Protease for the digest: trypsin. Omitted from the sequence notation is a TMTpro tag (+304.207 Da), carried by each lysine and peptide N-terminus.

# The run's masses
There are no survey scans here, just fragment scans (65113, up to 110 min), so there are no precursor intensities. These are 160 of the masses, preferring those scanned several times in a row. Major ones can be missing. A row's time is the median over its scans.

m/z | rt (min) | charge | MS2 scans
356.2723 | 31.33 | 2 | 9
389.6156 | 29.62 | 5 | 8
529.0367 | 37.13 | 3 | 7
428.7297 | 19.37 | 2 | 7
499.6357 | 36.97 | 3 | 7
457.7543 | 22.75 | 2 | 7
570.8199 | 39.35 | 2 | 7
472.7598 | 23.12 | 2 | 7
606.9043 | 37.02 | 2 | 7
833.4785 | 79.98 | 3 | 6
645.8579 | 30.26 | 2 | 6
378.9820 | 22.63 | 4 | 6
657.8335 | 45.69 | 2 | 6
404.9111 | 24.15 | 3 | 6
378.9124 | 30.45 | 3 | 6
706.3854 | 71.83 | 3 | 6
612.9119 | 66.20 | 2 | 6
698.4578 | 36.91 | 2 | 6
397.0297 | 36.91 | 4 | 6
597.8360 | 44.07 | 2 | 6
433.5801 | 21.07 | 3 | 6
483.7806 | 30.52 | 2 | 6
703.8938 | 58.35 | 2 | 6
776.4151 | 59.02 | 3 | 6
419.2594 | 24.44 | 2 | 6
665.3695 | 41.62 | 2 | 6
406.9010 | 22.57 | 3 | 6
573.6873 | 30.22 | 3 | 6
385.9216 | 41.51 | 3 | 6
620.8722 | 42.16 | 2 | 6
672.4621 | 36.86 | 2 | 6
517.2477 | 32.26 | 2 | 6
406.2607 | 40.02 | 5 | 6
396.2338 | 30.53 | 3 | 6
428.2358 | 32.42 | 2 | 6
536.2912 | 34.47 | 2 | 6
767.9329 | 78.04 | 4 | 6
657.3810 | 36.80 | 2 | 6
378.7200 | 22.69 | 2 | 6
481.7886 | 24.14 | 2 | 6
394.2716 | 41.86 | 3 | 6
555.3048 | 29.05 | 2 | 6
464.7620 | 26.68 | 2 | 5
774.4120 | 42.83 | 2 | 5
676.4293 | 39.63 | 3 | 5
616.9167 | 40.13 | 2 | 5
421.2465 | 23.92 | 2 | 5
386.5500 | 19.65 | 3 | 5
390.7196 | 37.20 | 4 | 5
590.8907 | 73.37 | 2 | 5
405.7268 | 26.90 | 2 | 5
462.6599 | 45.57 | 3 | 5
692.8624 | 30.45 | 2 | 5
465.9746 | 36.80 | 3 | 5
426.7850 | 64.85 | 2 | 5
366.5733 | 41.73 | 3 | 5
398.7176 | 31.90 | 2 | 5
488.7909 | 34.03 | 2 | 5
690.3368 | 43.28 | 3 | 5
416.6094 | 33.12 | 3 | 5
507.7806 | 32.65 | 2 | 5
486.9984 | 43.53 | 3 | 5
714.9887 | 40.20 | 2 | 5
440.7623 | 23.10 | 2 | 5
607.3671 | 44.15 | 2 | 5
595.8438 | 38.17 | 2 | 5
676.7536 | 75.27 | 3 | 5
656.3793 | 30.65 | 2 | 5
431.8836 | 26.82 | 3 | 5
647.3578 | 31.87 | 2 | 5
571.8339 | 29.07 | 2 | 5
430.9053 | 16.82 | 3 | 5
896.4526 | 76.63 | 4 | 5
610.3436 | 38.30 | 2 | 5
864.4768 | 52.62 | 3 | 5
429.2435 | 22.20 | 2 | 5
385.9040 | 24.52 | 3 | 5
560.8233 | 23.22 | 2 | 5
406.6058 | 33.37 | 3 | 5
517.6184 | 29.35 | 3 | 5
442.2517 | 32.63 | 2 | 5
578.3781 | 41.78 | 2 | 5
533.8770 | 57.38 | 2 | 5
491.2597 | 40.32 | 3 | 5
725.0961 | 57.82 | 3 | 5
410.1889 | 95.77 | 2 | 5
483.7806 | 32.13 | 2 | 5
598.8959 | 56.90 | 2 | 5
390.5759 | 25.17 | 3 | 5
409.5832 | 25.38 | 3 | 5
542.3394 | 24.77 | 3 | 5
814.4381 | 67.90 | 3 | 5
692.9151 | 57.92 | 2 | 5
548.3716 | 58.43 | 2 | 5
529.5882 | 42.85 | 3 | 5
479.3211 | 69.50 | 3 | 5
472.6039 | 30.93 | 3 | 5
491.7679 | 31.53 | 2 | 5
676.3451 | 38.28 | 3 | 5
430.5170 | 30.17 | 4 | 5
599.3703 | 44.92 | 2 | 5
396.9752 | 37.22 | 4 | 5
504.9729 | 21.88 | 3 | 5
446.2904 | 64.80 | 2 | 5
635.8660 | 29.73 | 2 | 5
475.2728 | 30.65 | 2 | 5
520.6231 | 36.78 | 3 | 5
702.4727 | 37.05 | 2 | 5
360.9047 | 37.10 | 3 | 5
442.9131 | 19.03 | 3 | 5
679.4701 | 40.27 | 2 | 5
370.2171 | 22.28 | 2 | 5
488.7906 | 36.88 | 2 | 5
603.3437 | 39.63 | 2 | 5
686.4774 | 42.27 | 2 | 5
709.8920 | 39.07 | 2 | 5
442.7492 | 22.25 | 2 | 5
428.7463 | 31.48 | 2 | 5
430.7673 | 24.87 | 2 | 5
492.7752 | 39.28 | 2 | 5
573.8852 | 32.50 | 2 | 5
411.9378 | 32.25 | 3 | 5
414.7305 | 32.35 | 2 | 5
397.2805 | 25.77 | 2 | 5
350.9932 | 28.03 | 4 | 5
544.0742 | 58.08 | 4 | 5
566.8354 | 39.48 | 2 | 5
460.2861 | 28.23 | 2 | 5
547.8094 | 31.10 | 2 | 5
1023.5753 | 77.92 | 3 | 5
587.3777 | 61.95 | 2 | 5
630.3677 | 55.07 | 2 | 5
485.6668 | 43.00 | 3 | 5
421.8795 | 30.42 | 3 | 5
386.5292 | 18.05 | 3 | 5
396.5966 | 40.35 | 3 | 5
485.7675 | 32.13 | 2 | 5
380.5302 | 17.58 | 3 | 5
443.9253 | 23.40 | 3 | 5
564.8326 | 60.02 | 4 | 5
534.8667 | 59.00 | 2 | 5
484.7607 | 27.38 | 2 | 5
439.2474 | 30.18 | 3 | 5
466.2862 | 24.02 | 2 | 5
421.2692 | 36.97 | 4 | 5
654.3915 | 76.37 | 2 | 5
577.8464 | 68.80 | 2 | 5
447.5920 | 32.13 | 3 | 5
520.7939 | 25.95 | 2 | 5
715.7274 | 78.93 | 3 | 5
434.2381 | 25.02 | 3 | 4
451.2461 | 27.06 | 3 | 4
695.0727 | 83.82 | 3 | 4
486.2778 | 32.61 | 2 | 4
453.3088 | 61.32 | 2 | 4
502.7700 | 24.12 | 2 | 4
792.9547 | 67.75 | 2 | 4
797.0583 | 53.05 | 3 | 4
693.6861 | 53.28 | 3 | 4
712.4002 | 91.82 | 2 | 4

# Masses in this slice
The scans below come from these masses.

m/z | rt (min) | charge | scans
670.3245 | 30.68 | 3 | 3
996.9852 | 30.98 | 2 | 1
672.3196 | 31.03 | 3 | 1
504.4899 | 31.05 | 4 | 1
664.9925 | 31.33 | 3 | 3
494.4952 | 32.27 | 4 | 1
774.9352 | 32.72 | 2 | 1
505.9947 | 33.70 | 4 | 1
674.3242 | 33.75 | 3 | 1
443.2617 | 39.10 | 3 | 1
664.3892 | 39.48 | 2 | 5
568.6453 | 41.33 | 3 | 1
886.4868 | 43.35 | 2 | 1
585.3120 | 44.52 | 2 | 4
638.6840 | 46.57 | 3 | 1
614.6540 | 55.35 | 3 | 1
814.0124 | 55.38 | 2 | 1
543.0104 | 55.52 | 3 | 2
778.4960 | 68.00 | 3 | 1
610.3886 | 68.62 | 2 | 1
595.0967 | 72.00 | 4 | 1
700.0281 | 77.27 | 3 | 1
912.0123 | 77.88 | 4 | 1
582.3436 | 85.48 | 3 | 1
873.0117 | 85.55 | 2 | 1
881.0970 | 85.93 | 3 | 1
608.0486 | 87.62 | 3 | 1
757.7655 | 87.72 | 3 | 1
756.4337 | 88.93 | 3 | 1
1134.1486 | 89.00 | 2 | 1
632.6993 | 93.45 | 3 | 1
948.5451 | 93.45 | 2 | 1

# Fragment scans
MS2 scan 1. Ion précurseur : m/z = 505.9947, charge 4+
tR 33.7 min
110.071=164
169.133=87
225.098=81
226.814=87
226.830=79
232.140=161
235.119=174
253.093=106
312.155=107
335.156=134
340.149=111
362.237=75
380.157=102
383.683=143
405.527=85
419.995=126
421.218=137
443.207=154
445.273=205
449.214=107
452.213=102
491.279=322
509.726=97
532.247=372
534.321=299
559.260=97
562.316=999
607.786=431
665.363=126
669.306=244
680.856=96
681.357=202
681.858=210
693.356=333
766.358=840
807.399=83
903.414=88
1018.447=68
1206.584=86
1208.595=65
Labelled peaks: 110.071 immonium H, 225.098 internal DH-CO, 232.140 y2, 235.119 internal HP, 253.093 internal DH, 312.155 internal PVD, 335.156 y7++, 362.237 b1, 383.683 y8++, 405.527 y12+++, 443.207 y9-H2O++, 449.214 internal PVDH, 452.213 y9++, 491.279 b2, 509.726 y10++, 532.247 y6, 534.321 a3, 559.260 y11++, 562.316 b3, 607.786 y12++, 665.363 a4, 669.306 y7, 693.356 b4, 766.358 y8, 807.399 b5, 903.414 y9, 1018.447 y10
First choice: GT[+27.9949]AMNPVDHPHGGGEGR
ID confidence: 0.90

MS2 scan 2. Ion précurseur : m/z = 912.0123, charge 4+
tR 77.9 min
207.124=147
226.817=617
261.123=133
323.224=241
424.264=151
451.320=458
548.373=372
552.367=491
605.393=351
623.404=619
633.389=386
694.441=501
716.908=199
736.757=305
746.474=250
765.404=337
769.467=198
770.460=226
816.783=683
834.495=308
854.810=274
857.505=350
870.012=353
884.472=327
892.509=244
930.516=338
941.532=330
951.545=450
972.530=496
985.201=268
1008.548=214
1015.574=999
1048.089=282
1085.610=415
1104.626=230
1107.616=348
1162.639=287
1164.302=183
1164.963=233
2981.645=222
Labelled peaks: 451.320 y1, 548.373 y2, 605.393 y3, 769.467 b9++, 892.509 y6, 941.532 b12++, 1048.089 b14++, 1104.626 b15++
First choice: AKIELSSAQ[+0.9840]QTDVNLPYITADATGPK
ID confidence: 0.70
Alternatives: AKIELSSAQQ[+0.9840]TDVNLPYITADATGPK, probability 0.10
Same sequence; the site is what is uncertain.

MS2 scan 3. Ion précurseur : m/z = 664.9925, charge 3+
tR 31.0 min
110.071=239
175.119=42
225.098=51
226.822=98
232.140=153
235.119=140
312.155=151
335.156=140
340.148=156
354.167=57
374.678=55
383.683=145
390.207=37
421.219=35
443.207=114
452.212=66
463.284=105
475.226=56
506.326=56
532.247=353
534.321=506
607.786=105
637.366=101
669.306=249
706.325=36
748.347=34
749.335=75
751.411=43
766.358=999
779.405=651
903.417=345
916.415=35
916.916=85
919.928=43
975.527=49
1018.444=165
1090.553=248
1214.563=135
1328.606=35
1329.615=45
Compared with scan 1, the neutral mass is about 27.99 Da lighter. Recurring here: that scan's y7, y7++, y8, y8++, y9, y9++, y10 and y12++. Shifted by that mass: that scan's b2 to 463.284, b3 to 534.321, b5 to 779.405.
Labelled peaks: 110.071 immonium H, 175.119 y1, 232.140 y2, 235.119 internal HP, 312.155 internal PVD, 335.156 y7++, 374.678 y8-H2O++, 383.683 y8++, 443.207 y9-H2O++, 452.212 y9++, 463.284 b2, 475.226 y5, 506.326 a3, 532.247 y6, 534.321 b3, 607.786 y12++, 669.306 y7, 748.347 y8-H2O, 749.335 y8-NH3, 751.411 a5, 766.358 y8, 779.405 b5, 903.417 y9, 975.527 b7, 1018.444 y10, 1090.553 b8, 1214.563 y12, 1328.606 y13, 1329.615 y13 iso1
First choice: GTAMNPVDHPHGGGEGR
ID confidence: 0.99

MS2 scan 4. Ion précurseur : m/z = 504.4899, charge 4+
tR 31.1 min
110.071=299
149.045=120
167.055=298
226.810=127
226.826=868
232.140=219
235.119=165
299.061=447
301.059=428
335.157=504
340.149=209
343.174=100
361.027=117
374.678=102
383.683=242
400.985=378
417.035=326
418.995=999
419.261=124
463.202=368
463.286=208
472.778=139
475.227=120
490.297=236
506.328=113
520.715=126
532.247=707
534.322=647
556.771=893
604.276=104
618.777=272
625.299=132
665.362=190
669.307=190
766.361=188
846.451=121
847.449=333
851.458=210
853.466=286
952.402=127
Compared with scan 3, this peptide measures about 21.97 Da heavier. Recurring here: that scan's b3, y2, y5, y6, y7, y7++, y8 and y8++. Shifted by that mass, divided by the ion's charge: scan 3's y12++ to 618.777.
Labelled peaks: 110.071 immonium H, 232.140 y2, 335.157 y7++, 343.174 y3-H2O, 374.678 y8-H2O++, 383.683 y8++, 463.286 b2, 475.227 y5, 506.328 a3, 520.715 y10++, 532.247 y6, 534.322 b3, 618.777 y12++, 625.299 b9++, 665.362 b4, 669.307 y7, 766.361 y8
First choice: GTAMNPVDHPHGGGEGR + a sodium ion in place of a proton (+21.982 Da) (site open)
ID confidence: 0.90

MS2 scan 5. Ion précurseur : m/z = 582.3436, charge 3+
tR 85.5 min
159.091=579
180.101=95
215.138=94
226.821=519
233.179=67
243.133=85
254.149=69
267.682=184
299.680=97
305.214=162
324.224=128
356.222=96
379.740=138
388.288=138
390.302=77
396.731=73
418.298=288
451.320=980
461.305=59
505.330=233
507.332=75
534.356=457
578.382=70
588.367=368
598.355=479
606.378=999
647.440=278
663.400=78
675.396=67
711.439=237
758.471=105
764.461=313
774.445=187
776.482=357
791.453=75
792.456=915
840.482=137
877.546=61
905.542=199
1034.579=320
Labelled peaks: 159.091 immonium W, 215.138 internal LE-CO, 243.133 internal LE, 267.682 y2-CH4SO++, 299.680 y2++, 305.214 intact tag, 324.224 y3-CH4SO++, 356.222 y3++, 390.302 a1, 418.298 b1, 451.320 y1, 505.330 b2, 534.356 y2-CH4SO, 578.382 a3, 588.367 b3-H2O, 598.355 y2, 606.378 b3, 647.440 y3-CH4SO, 711.439 y3, 764.461 a4, 774.445 b4-H2O, 776.482 y4-CH4SO, 792.456 b4, 840.482 y4, 877.546 a5, 905.542 b5, 1034.579 b6
First choice: ISTWLELM[+15.9949]K
ID confidence: 0.99

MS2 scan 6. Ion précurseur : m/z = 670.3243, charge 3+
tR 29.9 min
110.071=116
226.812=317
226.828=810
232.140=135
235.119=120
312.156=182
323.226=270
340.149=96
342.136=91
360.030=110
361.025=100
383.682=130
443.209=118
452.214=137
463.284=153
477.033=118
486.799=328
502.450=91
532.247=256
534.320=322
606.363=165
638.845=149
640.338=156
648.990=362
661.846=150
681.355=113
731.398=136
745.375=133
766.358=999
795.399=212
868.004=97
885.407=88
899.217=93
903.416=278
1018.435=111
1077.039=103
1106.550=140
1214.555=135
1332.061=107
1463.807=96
Compared with scan 3, the neutral mass is about 16.00 Da heavier. The peaks in common include that scan's y2, y6, y8, y8++, y9, y9++, y10 and y12. Shifted by that mass: that scan's b5 to 795.399, b8 to 1106.550.
Labelled peaks: 110.071 immonium H, 232.140 y2, 235.119 internal HP, 312.156 internal PVD, 383.682 y8++, 443.209 y9-H2O++, 452.214 y9++, 463.284 b2, 532.247 y6, 534.320 b3, 648.990 precursor-CH4SO+++, 681.355 b4, 731.398 b5-CH4SO, 766.358 y8, 795.399 b5, 885.407 y9-H2O, 903.416 y9, 1018.435 y10, 1106.550 b8, 1214.555 y12
First choice: GTAM[+15.9949]NPVDHPHGGGEGR
ID confidence: 0.99

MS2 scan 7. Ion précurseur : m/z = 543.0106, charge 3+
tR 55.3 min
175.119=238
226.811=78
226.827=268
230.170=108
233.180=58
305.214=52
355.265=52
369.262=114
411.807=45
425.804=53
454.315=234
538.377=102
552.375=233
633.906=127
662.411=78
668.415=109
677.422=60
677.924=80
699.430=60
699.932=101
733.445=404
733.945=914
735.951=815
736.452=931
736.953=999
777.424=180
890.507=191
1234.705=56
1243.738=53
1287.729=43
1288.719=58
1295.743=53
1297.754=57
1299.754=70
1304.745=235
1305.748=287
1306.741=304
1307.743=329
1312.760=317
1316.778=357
Labelled peaks: 175.119 y1, 305.214 intact tag, 369.262 b1++, 425.804 b2++, 454.315 b3++, 552.375 b5++, 633.906 b6++, 668.415 b7-H2O++, 677.422 b7++, 677.924 b7++ iso1, 777.424 y7, 890.507 y8
First choice: KLGPVYSVR
ID confidence: 0.99

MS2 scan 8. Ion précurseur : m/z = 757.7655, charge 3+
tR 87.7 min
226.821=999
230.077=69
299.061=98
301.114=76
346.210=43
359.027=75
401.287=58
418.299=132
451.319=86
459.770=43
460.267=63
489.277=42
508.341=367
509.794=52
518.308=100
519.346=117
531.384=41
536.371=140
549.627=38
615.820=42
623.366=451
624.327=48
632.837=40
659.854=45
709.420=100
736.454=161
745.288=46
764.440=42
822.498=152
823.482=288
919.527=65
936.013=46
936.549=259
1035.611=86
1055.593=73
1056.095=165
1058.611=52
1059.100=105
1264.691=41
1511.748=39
Labelled peaks: 230.077 internal ND, 301.114 internal NDA, 418.299 b1, 451.319 y1, 460.267 y6-NH3++, 508.341 y2, 519.346 b2, 623.366 y3, 659.854 y10-NH3++, 709.420 b3, 736.454 y4, 822.498 b4, 823.482 y5, 919.527 b5-NH3, 936.549 b5, 1035.611 b6, 1264.691 b8
First choice: LTW[+3.9949]LNVNDALSIDGK
ID confidence: 0.90

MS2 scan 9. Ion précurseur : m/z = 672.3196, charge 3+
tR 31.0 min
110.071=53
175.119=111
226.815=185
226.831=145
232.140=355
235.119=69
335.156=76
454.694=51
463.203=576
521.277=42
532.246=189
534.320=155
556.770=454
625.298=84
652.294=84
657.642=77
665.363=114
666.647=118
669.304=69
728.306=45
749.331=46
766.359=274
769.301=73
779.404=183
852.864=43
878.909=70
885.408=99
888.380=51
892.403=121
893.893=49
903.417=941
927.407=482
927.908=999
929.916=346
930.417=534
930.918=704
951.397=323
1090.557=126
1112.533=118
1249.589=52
The same neutral mass as scan 4, at another charge and at about the same time. Recurring here: that scan's b3, b4, b9++, y2, y6, y7, y7++ and y8.
Labelled peaks: 110.071 immonium H, 175.119 y1, 232.140 y2, 335.156 y7++, 532.246 y6, 534.320 b3, 625.298 b9++, 665.363 b4, 666.647 precursor-NH3+++, 669.304 y7, 749.331 y8-NH3, 766.359 y8, 779.404 b5, 885.408 y9-H2O, 892.403 b15++, 903.417 y9, 1112.533 b8, 1249.589 b9
First choice: GTAMNPVDHPHGGGEGR, carrying a sodium ion in place of a proton (+21.982 Da) at an undetermined site
ID confidence: 0.90

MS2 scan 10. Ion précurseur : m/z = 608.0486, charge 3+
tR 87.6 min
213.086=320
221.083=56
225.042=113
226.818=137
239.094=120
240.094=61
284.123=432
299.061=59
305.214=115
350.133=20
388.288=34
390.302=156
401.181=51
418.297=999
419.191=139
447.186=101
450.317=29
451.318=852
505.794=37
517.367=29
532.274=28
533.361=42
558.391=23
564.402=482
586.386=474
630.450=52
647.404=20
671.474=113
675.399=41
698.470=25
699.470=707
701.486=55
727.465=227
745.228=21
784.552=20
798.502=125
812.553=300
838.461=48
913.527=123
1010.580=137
Labelled peaks: 213.086 internal PD, 284.123 internal PDA, 305.214 intact tag, 350.133 internal DAY, 390.302 a1, 418.297 b1, 447.186 internal PDAY, 451.318 y1, 505.794 y6++, 558.391 a3, 564.402 y2, 586.386 b3, 671.474 a4, 699.470 b4, 727.465 y3, 798.502 y4, 812.553 b5, 913.527 y5, 1010.580 y6
First choice: IPALIPDAYIK
ID confidence: 0.99

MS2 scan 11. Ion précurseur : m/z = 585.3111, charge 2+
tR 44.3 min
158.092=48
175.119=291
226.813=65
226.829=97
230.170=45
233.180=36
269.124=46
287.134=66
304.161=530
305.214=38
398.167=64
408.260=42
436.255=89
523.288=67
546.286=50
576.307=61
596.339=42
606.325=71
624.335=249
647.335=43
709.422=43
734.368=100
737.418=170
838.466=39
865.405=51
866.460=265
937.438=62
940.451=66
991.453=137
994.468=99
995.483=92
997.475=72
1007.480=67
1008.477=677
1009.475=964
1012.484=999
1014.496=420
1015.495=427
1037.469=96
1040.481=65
Labelled peaks: 158.092 y1-NH3, 175.119 y1, 287.134 y2-NH3, 304.161 y2, 305.214 intact tag, 408.260 a1, 436.255 b1, 523.288 b2, 546.286 y4, 576.307 precursor-H2O++, 596.339 a3, 606.325 b3-H2O, 624.335 b3, 647.335 y5, 709.422 a4, 734.368 y6, 737.418 b4, 838.466 a5, 866.460 b5
First choice: MSTIEER
ID confidence: 0.99

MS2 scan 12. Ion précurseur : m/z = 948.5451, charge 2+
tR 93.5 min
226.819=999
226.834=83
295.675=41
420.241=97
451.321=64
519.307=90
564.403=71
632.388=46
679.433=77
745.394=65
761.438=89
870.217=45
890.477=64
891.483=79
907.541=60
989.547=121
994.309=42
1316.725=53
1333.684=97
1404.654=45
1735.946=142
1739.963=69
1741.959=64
Labelled peaks: 420.241 b1, 451.321 y1, 519.307 b2, 564.403 y2, 632.388 b3, 679.433 y3, 761.438 b4, 890.477 b5, 907.541 y5, 989.547 b6
First choice: DVLEEVIDDLK
ID confidence: 0.99

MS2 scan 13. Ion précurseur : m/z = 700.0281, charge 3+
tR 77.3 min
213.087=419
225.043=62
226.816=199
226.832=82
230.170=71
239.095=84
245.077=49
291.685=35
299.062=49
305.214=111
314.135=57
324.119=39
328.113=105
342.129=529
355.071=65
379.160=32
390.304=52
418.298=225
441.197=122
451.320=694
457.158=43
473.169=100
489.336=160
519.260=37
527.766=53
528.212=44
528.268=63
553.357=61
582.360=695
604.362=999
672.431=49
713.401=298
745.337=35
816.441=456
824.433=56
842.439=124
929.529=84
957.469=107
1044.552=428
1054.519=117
Labelled peaks: 213.087 internal DP, 245.077 internal DE, 291.685 y2++, 305.214 intact tag, 324.119 internal PDE-H2O, 328.113 internal DPD, 342.129 internal PDE, 390.304 a1, 418.298 b1, 441.197 internal DPDL, 451.320 y1, 457.158 internal DPDE, 473.169 internal PDEM, 489.336 b2, 527.766 y6++, 528.268 y6++ iso1, 582.360 y2, 604.362 b3, 713.401 y3, 816.441 b5, 824.433 y4-H2O, 842.439 y4, 929.529 b6, 957.469 y5, 1044.552 b7, 1054.519 y6
First choice: LADPDLDPDEMMK
ID confidence: 0.99

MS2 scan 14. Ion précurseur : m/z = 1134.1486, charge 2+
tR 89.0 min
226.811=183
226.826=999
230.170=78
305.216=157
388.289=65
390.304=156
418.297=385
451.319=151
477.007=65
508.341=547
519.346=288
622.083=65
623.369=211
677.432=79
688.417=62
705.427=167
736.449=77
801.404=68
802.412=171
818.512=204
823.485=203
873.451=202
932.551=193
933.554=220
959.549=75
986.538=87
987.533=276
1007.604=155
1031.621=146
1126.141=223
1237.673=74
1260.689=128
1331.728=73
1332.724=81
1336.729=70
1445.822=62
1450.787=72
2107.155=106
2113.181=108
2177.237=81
Relative to scan 8, this peptide measures about 3.99 Da lighter. The peaks in common include scan 8's b1, b2, y1, y2, y3, y4 and y5. Moved by the same mass: scan 8's b3 to 705.427, b4 to 818.512, b5 to 932.551, b6 to 1031.621, b8 to 1260.689.
Labelled peaks: 305.216 intact tag, 390.304 a1, 418.297 b1, 451.319 y1, 508.341 y2, 519.346 b2, 623.369 y3, 677.432 a3, 705.427 b3, 736.449 y4, 818.512 b4, 823.485 y5, 932.551 b5, 933.554 b5 iso1, 1007.604 y7, 1031.621 b6, 1260.689 b8, 1331.728 b9, 1332.724 b9 iso1
First choice: LTWLNVNDALSIDGK
ID confidence: 0.99

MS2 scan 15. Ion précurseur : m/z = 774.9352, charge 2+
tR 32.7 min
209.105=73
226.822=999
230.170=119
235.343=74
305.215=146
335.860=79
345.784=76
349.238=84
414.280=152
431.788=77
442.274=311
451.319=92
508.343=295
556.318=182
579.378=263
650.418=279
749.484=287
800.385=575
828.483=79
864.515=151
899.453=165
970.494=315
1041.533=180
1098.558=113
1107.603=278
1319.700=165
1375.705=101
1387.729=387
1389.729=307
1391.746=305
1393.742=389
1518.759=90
Labelled peaks: 305.215 intact tag, 414.280 a1, 442.274 b1, 451.319 y1, 508.343 y2, 556.318 b2, 579.378 y3, 650.418 y4, 749.484 y5, 800.385 b4, 864.515 y6, 899.453 b5, 970.494 b6, 1041.533 b7, 1098.558 b8, 1107.603 y8
First choice: HNEDVAAGK
ID confidence: 0.99

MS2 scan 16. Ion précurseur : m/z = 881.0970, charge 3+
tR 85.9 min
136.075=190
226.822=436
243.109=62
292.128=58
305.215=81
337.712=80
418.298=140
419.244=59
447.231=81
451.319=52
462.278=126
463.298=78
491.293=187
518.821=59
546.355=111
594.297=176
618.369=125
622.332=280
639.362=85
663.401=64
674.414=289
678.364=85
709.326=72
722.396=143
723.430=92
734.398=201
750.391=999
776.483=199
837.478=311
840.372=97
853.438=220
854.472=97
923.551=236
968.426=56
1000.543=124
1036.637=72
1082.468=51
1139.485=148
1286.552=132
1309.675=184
Labelled peaks: 136.075 immonium Y, 292.128 internal FGS, 305.215 intact tag, 418.298 b1, 447.231 y4, 546.355 b2, 594.297 y5, 674.414 b3, 709.326 y6, 837.478 b4, 840.372 y7, 968.426 y8, 1000.543 b5, 1082.468 y9, 1139.485 y10, 1286.552 y11
First choice: IQQYYQNLFGNQMDFGSQR
ID confidence: 0.99

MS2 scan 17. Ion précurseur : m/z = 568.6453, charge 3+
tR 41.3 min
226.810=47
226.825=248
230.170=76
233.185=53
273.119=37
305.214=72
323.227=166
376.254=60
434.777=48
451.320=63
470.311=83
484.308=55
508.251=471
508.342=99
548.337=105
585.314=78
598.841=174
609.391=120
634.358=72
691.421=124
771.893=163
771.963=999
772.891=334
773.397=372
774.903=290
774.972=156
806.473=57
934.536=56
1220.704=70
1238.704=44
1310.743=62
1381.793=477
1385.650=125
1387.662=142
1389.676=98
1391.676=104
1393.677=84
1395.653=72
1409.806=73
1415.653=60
Labelled peaks: 273.119 y2-NH3, 305.214 intact tag, 508.251 y4, 585.314 y8++, 598.841 b6++, 634.358 b7++
First choice: TEGGKDAFDR
ID confidence: 0.50

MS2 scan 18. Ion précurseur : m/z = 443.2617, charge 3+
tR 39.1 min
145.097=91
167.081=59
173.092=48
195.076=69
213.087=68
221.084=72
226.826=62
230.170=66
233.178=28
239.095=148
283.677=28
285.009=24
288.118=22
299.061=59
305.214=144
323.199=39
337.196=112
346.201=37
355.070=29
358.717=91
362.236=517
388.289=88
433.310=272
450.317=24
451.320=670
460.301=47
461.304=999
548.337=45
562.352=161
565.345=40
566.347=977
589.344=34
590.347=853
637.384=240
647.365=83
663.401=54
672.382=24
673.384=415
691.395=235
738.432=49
Labelled peaks: 145.097 internal TA-CO, 173.092 internal TA, 283.677 y2++, 288.118 internal TAD, 305.214 intact tag, 362.236 b1, 433.310 a2, 451.320 y1, 461.304 b2, 548.337 y2-H2O, 562.352 a3, 566.347 y2, 590.347 b3, 637.384 y3, 663.401 a4, 673.384 b4-H2O, 691.395 b4, 738.432 y4
First choice: GVETADK
ID confidence: 0.99

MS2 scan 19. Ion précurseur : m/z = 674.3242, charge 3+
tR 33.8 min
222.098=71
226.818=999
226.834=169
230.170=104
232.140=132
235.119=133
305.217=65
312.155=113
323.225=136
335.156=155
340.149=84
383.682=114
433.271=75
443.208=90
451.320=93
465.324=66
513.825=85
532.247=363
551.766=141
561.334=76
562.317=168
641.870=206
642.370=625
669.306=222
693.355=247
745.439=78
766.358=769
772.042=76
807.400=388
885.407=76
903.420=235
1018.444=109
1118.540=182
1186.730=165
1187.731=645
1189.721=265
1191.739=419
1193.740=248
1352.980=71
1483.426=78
The same neutral mass as scan 1, at another charge and at about the same time. Recurring here: that scan's y2, y6, y7, y7++, y8, y8++, y9 and y10.
Labelled peaks: 232.140 y2, 312.155 internal PVD, 335.156 y7++, 383.682 y8++, 443.208 y9-H2O++, 532.247 y6, 562.317 b3, 669.306 y7, 693.355 b4, 766.358 y8, 807.400 b5, 885.407 y9-H2O, 903.420 y9, 1018.444 y10, 1118.540 b8
First choice: GT[+27.9949]AMNPVDHPHGGGEGR
ID confidence: 0.85

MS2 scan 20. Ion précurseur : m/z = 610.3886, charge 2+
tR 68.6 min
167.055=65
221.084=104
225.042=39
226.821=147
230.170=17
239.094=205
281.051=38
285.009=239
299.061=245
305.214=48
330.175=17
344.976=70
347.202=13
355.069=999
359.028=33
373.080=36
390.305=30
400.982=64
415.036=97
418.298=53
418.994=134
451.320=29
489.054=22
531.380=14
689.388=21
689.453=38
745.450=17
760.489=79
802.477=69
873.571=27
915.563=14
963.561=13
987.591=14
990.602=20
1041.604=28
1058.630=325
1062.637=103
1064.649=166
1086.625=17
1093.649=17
Labelled peaks: 305.214 intact tag, 330.175 y3-NH3, 347.202 y3, 390.305 a1, 418.298 b1, 531.380 b2, 689.388 y7, 689.453 b4, 760.489 b5, 802.477 y8, 873.571 b6
First choice: ILSAAIATR
ID confidence: 0.90

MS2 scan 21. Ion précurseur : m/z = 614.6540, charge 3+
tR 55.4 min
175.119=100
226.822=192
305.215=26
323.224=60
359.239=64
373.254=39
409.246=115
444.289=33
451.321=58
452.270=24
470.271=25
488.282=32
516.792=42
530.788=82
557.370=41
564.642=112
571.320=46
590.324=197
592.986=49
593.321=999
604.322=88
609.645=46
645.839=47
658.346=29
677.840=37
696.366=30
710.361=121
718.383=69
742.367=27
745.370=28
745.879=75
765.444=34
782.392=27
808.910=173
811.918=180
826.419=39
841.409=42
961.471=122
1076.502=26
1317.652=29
Labelled peaks: 175.119 y1, 305.215 intact tag, 359.239 y3, 409.246 b4++, 470.271 y4-H2O, 488.282 y4, 530.788 b6++, 557.370 b2-NH3, 571.320 y5-CH4SO, 593.321 precursor-CH4SO+++, 604.322 b7++, 677.840 b8++, 718.383 y6-CH4SO, 742.367 b9++, 782.392 y6, 961.471 y8-CH4SO, 1076.502 y9-CH4SO
First choice: RLQDNEFM[+15.9949]EALR
ID confidence: 0.99

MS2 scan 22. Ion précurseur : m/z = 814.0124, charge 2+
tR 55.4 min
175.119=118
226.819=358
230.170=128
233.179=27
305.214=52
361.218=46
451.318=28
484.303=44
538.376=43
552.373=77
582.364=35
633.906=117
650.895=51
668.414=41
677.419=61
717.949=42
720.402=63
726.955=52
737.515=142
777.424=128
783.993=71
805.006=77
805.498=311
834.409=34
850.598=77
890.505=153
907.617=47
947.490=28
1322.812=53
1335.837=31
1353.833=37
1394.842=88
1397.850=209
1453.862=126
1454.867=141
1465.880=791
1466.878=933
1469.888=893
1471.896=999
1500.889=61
The same neutral mass as scan 7, in a different charge state and at about the same time. The peaks in common include scan 7's b5++, b6++, b7++, y1, y7 and y8.
Labelled peaks: 175.119 y1, 305.214 intact tag, 361.218 y3, 552.373 b5++, 633.906 b6++, 668.414 b7-H2O++, 677.419 b7++, 717.949 b8-H2O++, 720.402 y6, 726.955 b8++, 737.515 b1, 777.424 y7, 805.006 precursor-H2O++, 805.498 precursor-NH3++, 850.598 b2, 890.505 y8, 907.617 b3, 1353.833 b7
First choice: KLGPVYSVR
ID confidence: 0.99

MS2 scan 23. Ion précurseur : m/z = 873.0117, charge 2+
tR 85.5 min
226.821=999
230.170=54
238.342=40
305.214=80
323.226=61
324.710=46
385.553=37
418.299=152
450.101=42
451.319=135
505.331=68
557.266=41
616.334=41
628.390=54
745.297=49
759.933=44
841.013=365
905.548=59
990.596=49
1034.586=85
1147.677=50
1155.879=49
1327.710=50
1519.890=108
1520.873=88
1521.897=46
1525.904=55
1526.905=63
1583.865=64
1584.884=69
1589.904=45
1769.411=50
Same neutral mass as scan 5, at another charge and at about the same time. Shared peaks include scan 5's b1, b2, b5, b6 and y1.
Labelled peaks: 305.214 intact tag, 418.299 b1, 451.319 y1, 505.331 b2, 841.013 precursor-CH4SO++, 905.548 b5, 1034.586 b6, 1147.677 b7, 1327.710 y8
First choice: ISTWLELM[+15.9949]K
ID confidence: 0.99

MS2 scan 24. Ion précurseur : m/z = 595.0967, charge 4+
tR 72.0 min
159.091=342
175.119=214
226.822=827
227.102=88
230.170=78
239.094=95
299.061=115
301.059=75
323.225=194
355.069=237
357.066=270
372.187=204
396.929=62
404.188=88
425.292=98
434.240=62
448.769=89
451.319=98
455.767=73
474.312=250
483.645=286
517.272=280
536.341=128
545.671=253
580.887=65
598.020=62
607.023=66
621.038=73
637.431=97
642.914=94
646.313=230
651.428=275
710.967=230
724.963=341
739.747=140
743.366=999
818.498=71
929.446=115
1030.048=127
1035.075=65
Labelled peaks: 159.091 immonium W, 175.119 y1, 227.102 internal PE, 372.187 y6++, 396.929 b5+++, 404.188 y3, 483.645 b7+++, 517.272 y4, 545.671 b8+++, 621.038 b10+++, 642.914 b6-NH3++, 646.313 y5, 651.428 b6++, 724.963 b7++, 743.366 y6, 929.446 y7
First choice: RKPPTLFWPEINDR
ID confidence: 0.99

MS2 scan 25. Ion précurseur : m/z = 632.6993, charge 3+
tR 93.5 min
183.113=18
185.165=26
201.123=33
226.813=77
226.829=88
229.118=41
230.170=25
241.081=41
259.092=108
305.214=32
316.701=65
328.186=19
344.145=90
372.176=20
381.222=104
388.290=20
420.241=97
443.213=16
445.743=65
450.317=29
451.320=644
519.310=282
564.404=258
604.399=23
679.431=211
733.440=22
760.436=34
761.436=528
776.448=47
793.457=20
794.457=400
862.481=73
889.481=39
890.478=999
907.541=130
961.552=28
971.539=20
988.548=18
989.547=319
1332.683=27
The same neutral mass as scan 12, at another charge and at about the same time. The peaks in common include that scan's b2, b4, b5, b6, y1, y2, y3 and y5.
Labelled peaks: 201.123 internal EV-CO, 229.118 internal EV, 241.081 internal EE-H2O, 259.092 internal EE, 305.214 intact tag, 328.186 internal VID, 344.145 internal IDD, 372.176 internal LEE, 420.241 b1, 443.213 internal VIDD, 451.320 y1, 519.310 b2, 564.404 y2, 604.399 a3, 679.431 y3, 733.440 a4, 761.436 b4, 776.448 y4-H2O, 794.457 y4, 862.481 a5, 890.478 b5, 907.541 y5, 961.552 a6, 971.539 b6-H2O, 989.547 b6, 1332.683 b9
First choice: DVLEEVIDDLK
ID confidence: 0.99

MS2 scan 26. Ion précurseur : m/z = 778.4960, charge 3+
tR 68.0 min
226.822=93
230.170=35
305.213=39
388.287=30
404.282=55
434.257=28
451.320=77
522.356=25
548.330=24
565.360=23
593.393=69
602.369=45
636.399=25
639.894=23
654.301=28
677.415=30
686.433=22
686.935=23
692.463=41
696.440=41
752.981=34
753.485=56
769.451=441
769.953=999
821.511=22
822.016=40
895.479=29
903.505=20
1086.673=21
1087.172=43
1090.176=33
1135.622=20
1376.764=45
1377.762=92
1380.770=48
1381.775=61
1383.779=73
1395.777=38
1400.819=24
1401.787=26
Labelled peaks: 305.213 intact tag, 434.257 b1, 451.320 y1, 522.356 y2, 593.393 y3, 639.894 b6++, 692.463 y4, 696.440 b7++, 752.981 b8++, 753.485 b8++ iso1, 821.511 b9++, 822.016 b9++ iso1
First choice: EIKPTTILHVAAK
ID confidence: 0.90

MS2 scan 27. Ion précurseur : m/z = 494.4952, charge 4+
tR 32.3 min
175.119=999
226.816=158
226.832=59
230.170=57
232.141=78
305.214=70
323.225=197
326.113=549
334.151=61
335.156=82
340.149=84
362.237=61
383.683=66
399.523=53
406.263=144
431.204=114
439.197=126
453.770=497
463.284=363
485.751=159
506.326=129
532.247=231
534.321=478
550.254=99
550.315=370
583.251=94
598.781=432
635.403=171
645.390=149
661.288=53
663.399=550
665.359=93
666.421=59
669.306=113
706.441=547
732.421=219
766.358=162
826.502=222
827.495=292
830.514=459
Compared with scan 3, this peptide measures about 18.00 Da lighter. Shared peaks include that scan's b3, y1, y2, y6, y7, y7++, y8 and y8++. Moved by the same mass, divided by the ion's charge: scan 3's y12++ to 598.781.
Labelled peaks: 175.119 y1, 232.141 y2, 305.214 intact tag, 334.151 y10+++, 335.156 y7++, 362.237 b1, 383.683 y8++, 399.523 y12+++, 431.204 internal PVD[-18.0106]H, 463.284 b2, 506.326 a3, 532.247 y6, 534.321 b3, 550.254 y11++, 598.781 y12++, 665.359 b4, 669.306 y7, 766.358 y8
First choice: GTAMNPVD[-18.0106]HPHGGGEGR
ID confidence: 0.85

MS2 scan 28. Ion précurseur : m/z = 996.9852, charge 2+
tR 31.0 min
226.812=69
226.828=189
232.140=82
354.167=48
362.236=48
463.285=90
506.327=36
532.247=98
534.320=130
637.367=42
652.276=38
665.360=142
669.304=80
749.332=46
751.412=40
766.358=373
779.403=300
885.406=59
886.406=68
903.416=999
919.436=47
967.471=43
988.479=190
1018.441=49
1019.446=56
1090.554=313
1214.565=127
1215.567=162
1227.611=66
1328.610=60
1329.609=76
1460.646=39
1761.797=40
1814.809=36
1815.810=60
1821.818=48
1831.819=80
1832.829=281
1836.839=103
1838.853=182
Same neutral mass as scan 3, at another charge and at about the same time. Shared peaks include that scan's y2, y6, y7, y8, y9, y10, y12 and y13.
Labelled peaks: 232.140 y2, 362.236 b1, 463.285 b2, 506.327 a3, 532.247 y6, 534.320 b3, 637.367 a4, 652.276 y7-NH3, 665.360 b4, 669.304 y7, 749.332 y8-NH3, 751.412 a5, 766.358 y8, 779.403 b5, 885.406 y9-H2O, 903.416 y9, 988.479 precursor-NH3++, 1018.441 y10, 1019.446 y10 iso1, 1090.554 b8, 1214.565 y12, 1215.567 y12 iso1, 1227.611 b9, 1328.610 y13, 1329.609 y13 iso1
First choice: GTAMNPVDHPHGGGEGR
ID confidence: 0.99

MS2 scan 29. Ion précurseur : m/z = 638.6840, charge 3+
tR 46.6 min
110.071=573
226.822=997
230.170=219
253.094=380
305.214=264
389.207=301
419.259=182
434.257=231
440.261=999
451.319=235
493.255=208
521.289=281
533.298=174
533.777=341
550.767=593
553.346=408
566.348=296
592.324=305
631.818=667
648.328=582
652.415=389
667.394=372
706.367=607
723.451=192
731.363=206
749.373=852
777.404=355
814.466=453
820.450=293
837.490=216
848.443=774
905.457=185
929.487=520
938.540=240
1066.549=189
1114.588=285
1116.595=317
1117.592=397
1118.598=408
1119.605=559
Labelled peaks: 305.214 intact tag, 440.261 y4, 521.289 b2, 553.346 y5, 592.324 b3, 652.415 y6, 706.367 b4, 723.451 y7, 777.404 b5, 837.490 y8, 905.457 b6, 938.540 y9
First choice: SEANAQATNAVIPPAR
ID confidence: 0.99

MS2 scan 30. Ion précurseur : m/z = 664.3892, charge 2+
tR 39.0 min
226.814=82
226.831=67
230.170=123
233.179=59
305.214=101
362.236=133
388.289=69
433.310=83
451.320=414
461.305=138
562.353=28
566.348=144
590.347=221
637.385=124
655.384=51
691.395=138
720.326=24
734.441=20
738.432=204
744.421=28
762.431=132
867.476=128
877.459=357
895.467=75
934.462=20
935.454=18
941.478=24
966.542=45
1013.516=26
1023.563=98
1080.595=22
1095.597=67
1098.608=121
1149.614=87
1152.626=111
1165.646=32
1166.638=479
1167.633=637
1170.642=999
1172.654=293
The same neutral mass as scan 18, in a different charge state and at about the same time. Shared peaks include that scan's b1, b2, b3, b4, y1, y2, y3 and y4.
Labelled peaks: 305.214 intact tag, 362.236 b1, 433.310 a2, 451.320 y1, 461.305 b2, 562.353 a3, 566.348 y2, 590.347 b3, 637.385 y3, 655.384 precursor-H2O++, 691.395 b4, 734.441 a5, 738.432 y4, 744.421 b5-H2O, 762.431 b5, 867.476 y5, 877.459 b6, 966.542 y6
First choice: GVETADK
ID confidence: 0.99

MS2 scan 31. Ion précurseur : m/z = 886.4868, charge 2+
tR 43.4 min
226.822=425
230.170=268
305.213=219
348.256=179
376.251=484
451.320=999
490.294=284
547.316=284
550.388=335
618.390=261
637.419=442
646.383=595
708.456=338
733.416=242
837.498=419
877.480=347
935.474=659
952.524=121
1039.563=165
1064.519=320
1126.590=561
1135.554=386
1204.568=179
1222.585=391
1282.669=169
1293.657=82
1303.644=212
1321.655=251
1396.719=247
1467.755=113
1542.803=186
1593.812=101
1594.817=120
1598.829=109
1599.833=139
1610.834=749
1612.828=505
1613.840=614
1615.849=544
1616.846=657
Labelled peaks: 305.213 intact tag, 348.256 a1, 376.251 b1, 451.320 y1, 490.294 b2, 547.316 b3, 550.388 y2, 618.390 a4, 637.419 y3, 646.383 b4, 708.456 y4, 733.416 b5, 837.498 y5, 877.480 precursor-H2O++, 935.474 b7, 952.524 y6, 1039.563 y7, 1064.519 b8, 1126.590 y8, 1135.554 b9, 1204.568 b10-H2O, 1222.585 b10, 1282.669 y10, 1293.657 a11, 1303.644 b11-H2O, 1321.655 b11, 1396.719 y11
First choice: ANGVSSDEASVK
ID confidence: 0.99

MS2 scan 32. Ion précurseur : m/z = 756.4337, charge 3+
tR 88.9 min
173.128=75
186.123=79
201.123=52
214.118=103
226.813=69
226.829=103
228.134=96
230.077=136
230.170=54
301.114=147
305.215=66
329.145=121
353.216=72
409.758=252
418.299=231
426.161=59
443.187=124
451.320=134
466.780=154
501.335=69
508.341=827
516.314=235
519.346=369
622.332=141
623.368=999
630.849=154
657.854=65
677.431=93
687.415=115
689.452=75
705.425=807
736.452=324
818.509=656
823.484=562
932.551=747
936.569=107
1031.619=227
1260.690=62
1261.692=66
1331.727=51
The same neutral mass as scan 14, in a different charge state and at about the same time. Shared peaks include that scan's b6, b8, b9, y1, y2, y3, y4 and y5.
Labelled peaks: 173.128 internal LS-CO, 186.123 internal NV-CO, 201.123 internal LS, 214.118 internal NV, 228.134 internal LN, 230.077 internal ND, 301.114 internal NDA, 305.215 intact tag, 329.145 internal VND, 418.299 b1, 443.187 internal NVND, 451.320 y1, 501.335 b2-H2O, 508.341 y2, 519.346 b2, 623.368 y3, 677.431 a3, 687.415 b3-H2O, 705.425 b3, 736.452 y4, 818.509 b4, 823.484 y5, 932.551 b5, 936.569 y6, 1031.619 b6, 1260.690 b8, 1261.692 b8 iso1, 1331.727 b9
First choice: LTWLNVNDALSIDGK
ID confidence: 0.99

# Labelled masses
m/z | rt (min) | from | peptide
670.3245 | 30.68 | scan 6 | GTAM[+15.9949]NPVDHPHGGGEGR
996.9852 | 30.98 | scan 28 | GTAMNPVDHPHGGGEGR
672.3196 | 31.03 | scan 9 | GTAMNPVDHPHGGGEGR + a sodium ion in place of a proton (+21.982 Da) (site open)
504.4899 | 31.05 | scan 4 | GTAMNPVDHPHGGGEGR with a sodium ion in place of a proton (+21.982 Da); the site is not settled
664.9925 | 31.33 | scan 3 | GTAMNPVDHPHGGGEGR
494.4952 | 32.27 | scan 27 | GTAMNPVD[-18.0106]HPHGGGEGR
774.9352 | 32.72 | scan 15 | HNEDVAAGK
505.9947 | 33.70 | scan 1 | GT[+27.9949]AMNPVDHPHGGGEGR
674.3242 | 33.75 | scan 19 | GT[+27.9949]AMNPVDHPHGGGEGR
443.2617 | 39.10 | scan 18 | GVETADK
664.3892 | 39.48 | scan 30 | GVETADK
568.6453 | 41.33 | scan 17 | TEGGKDAFDR (uncertain)
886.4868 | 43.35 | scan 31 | ANGVSSDEASVK
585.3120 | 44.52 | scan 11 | MSTIEER
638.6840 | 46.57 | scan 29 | SEANAQATNAVIPPAR
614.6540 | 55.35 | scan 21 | RLQDNEFM[+15.9949]EALR
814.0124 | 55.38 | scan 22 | KLGPVYSVR
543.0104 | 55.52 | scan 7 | KLGPVYSVR
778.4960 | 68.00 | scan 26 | EIKPTTILHVAAK
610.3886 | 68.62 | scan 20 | ILSAAIATR
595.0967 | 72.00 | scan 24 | RKPPTLFWPEINDR
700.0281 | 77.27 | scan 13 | LADPDLDPDEMMK
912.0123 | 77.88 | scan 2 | AKIELSSAQ[+0.9840]QTDVNLPYITADATGPK (uncertain)
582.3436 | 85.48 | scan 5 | ISTWLELM[+15.9949]K
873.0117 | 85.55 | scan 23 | ISTWLELM[+15.9949]K
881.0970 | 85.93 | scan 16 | IQQYYQNLFGNQMDFGSQR
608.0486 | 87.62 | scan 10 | IPALIPDAYIK
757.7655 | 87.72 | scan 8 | LTW[+3.9949]LNVNDALSIDGK
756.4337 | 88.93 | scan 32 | LTWLNVNDALSIDGK
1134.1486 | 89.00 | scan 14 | LTWLNVNDALSIDGK
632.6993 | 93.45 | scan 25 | DVLEEVIDDLK
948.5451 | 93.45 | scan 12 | DVLEEVIDDLK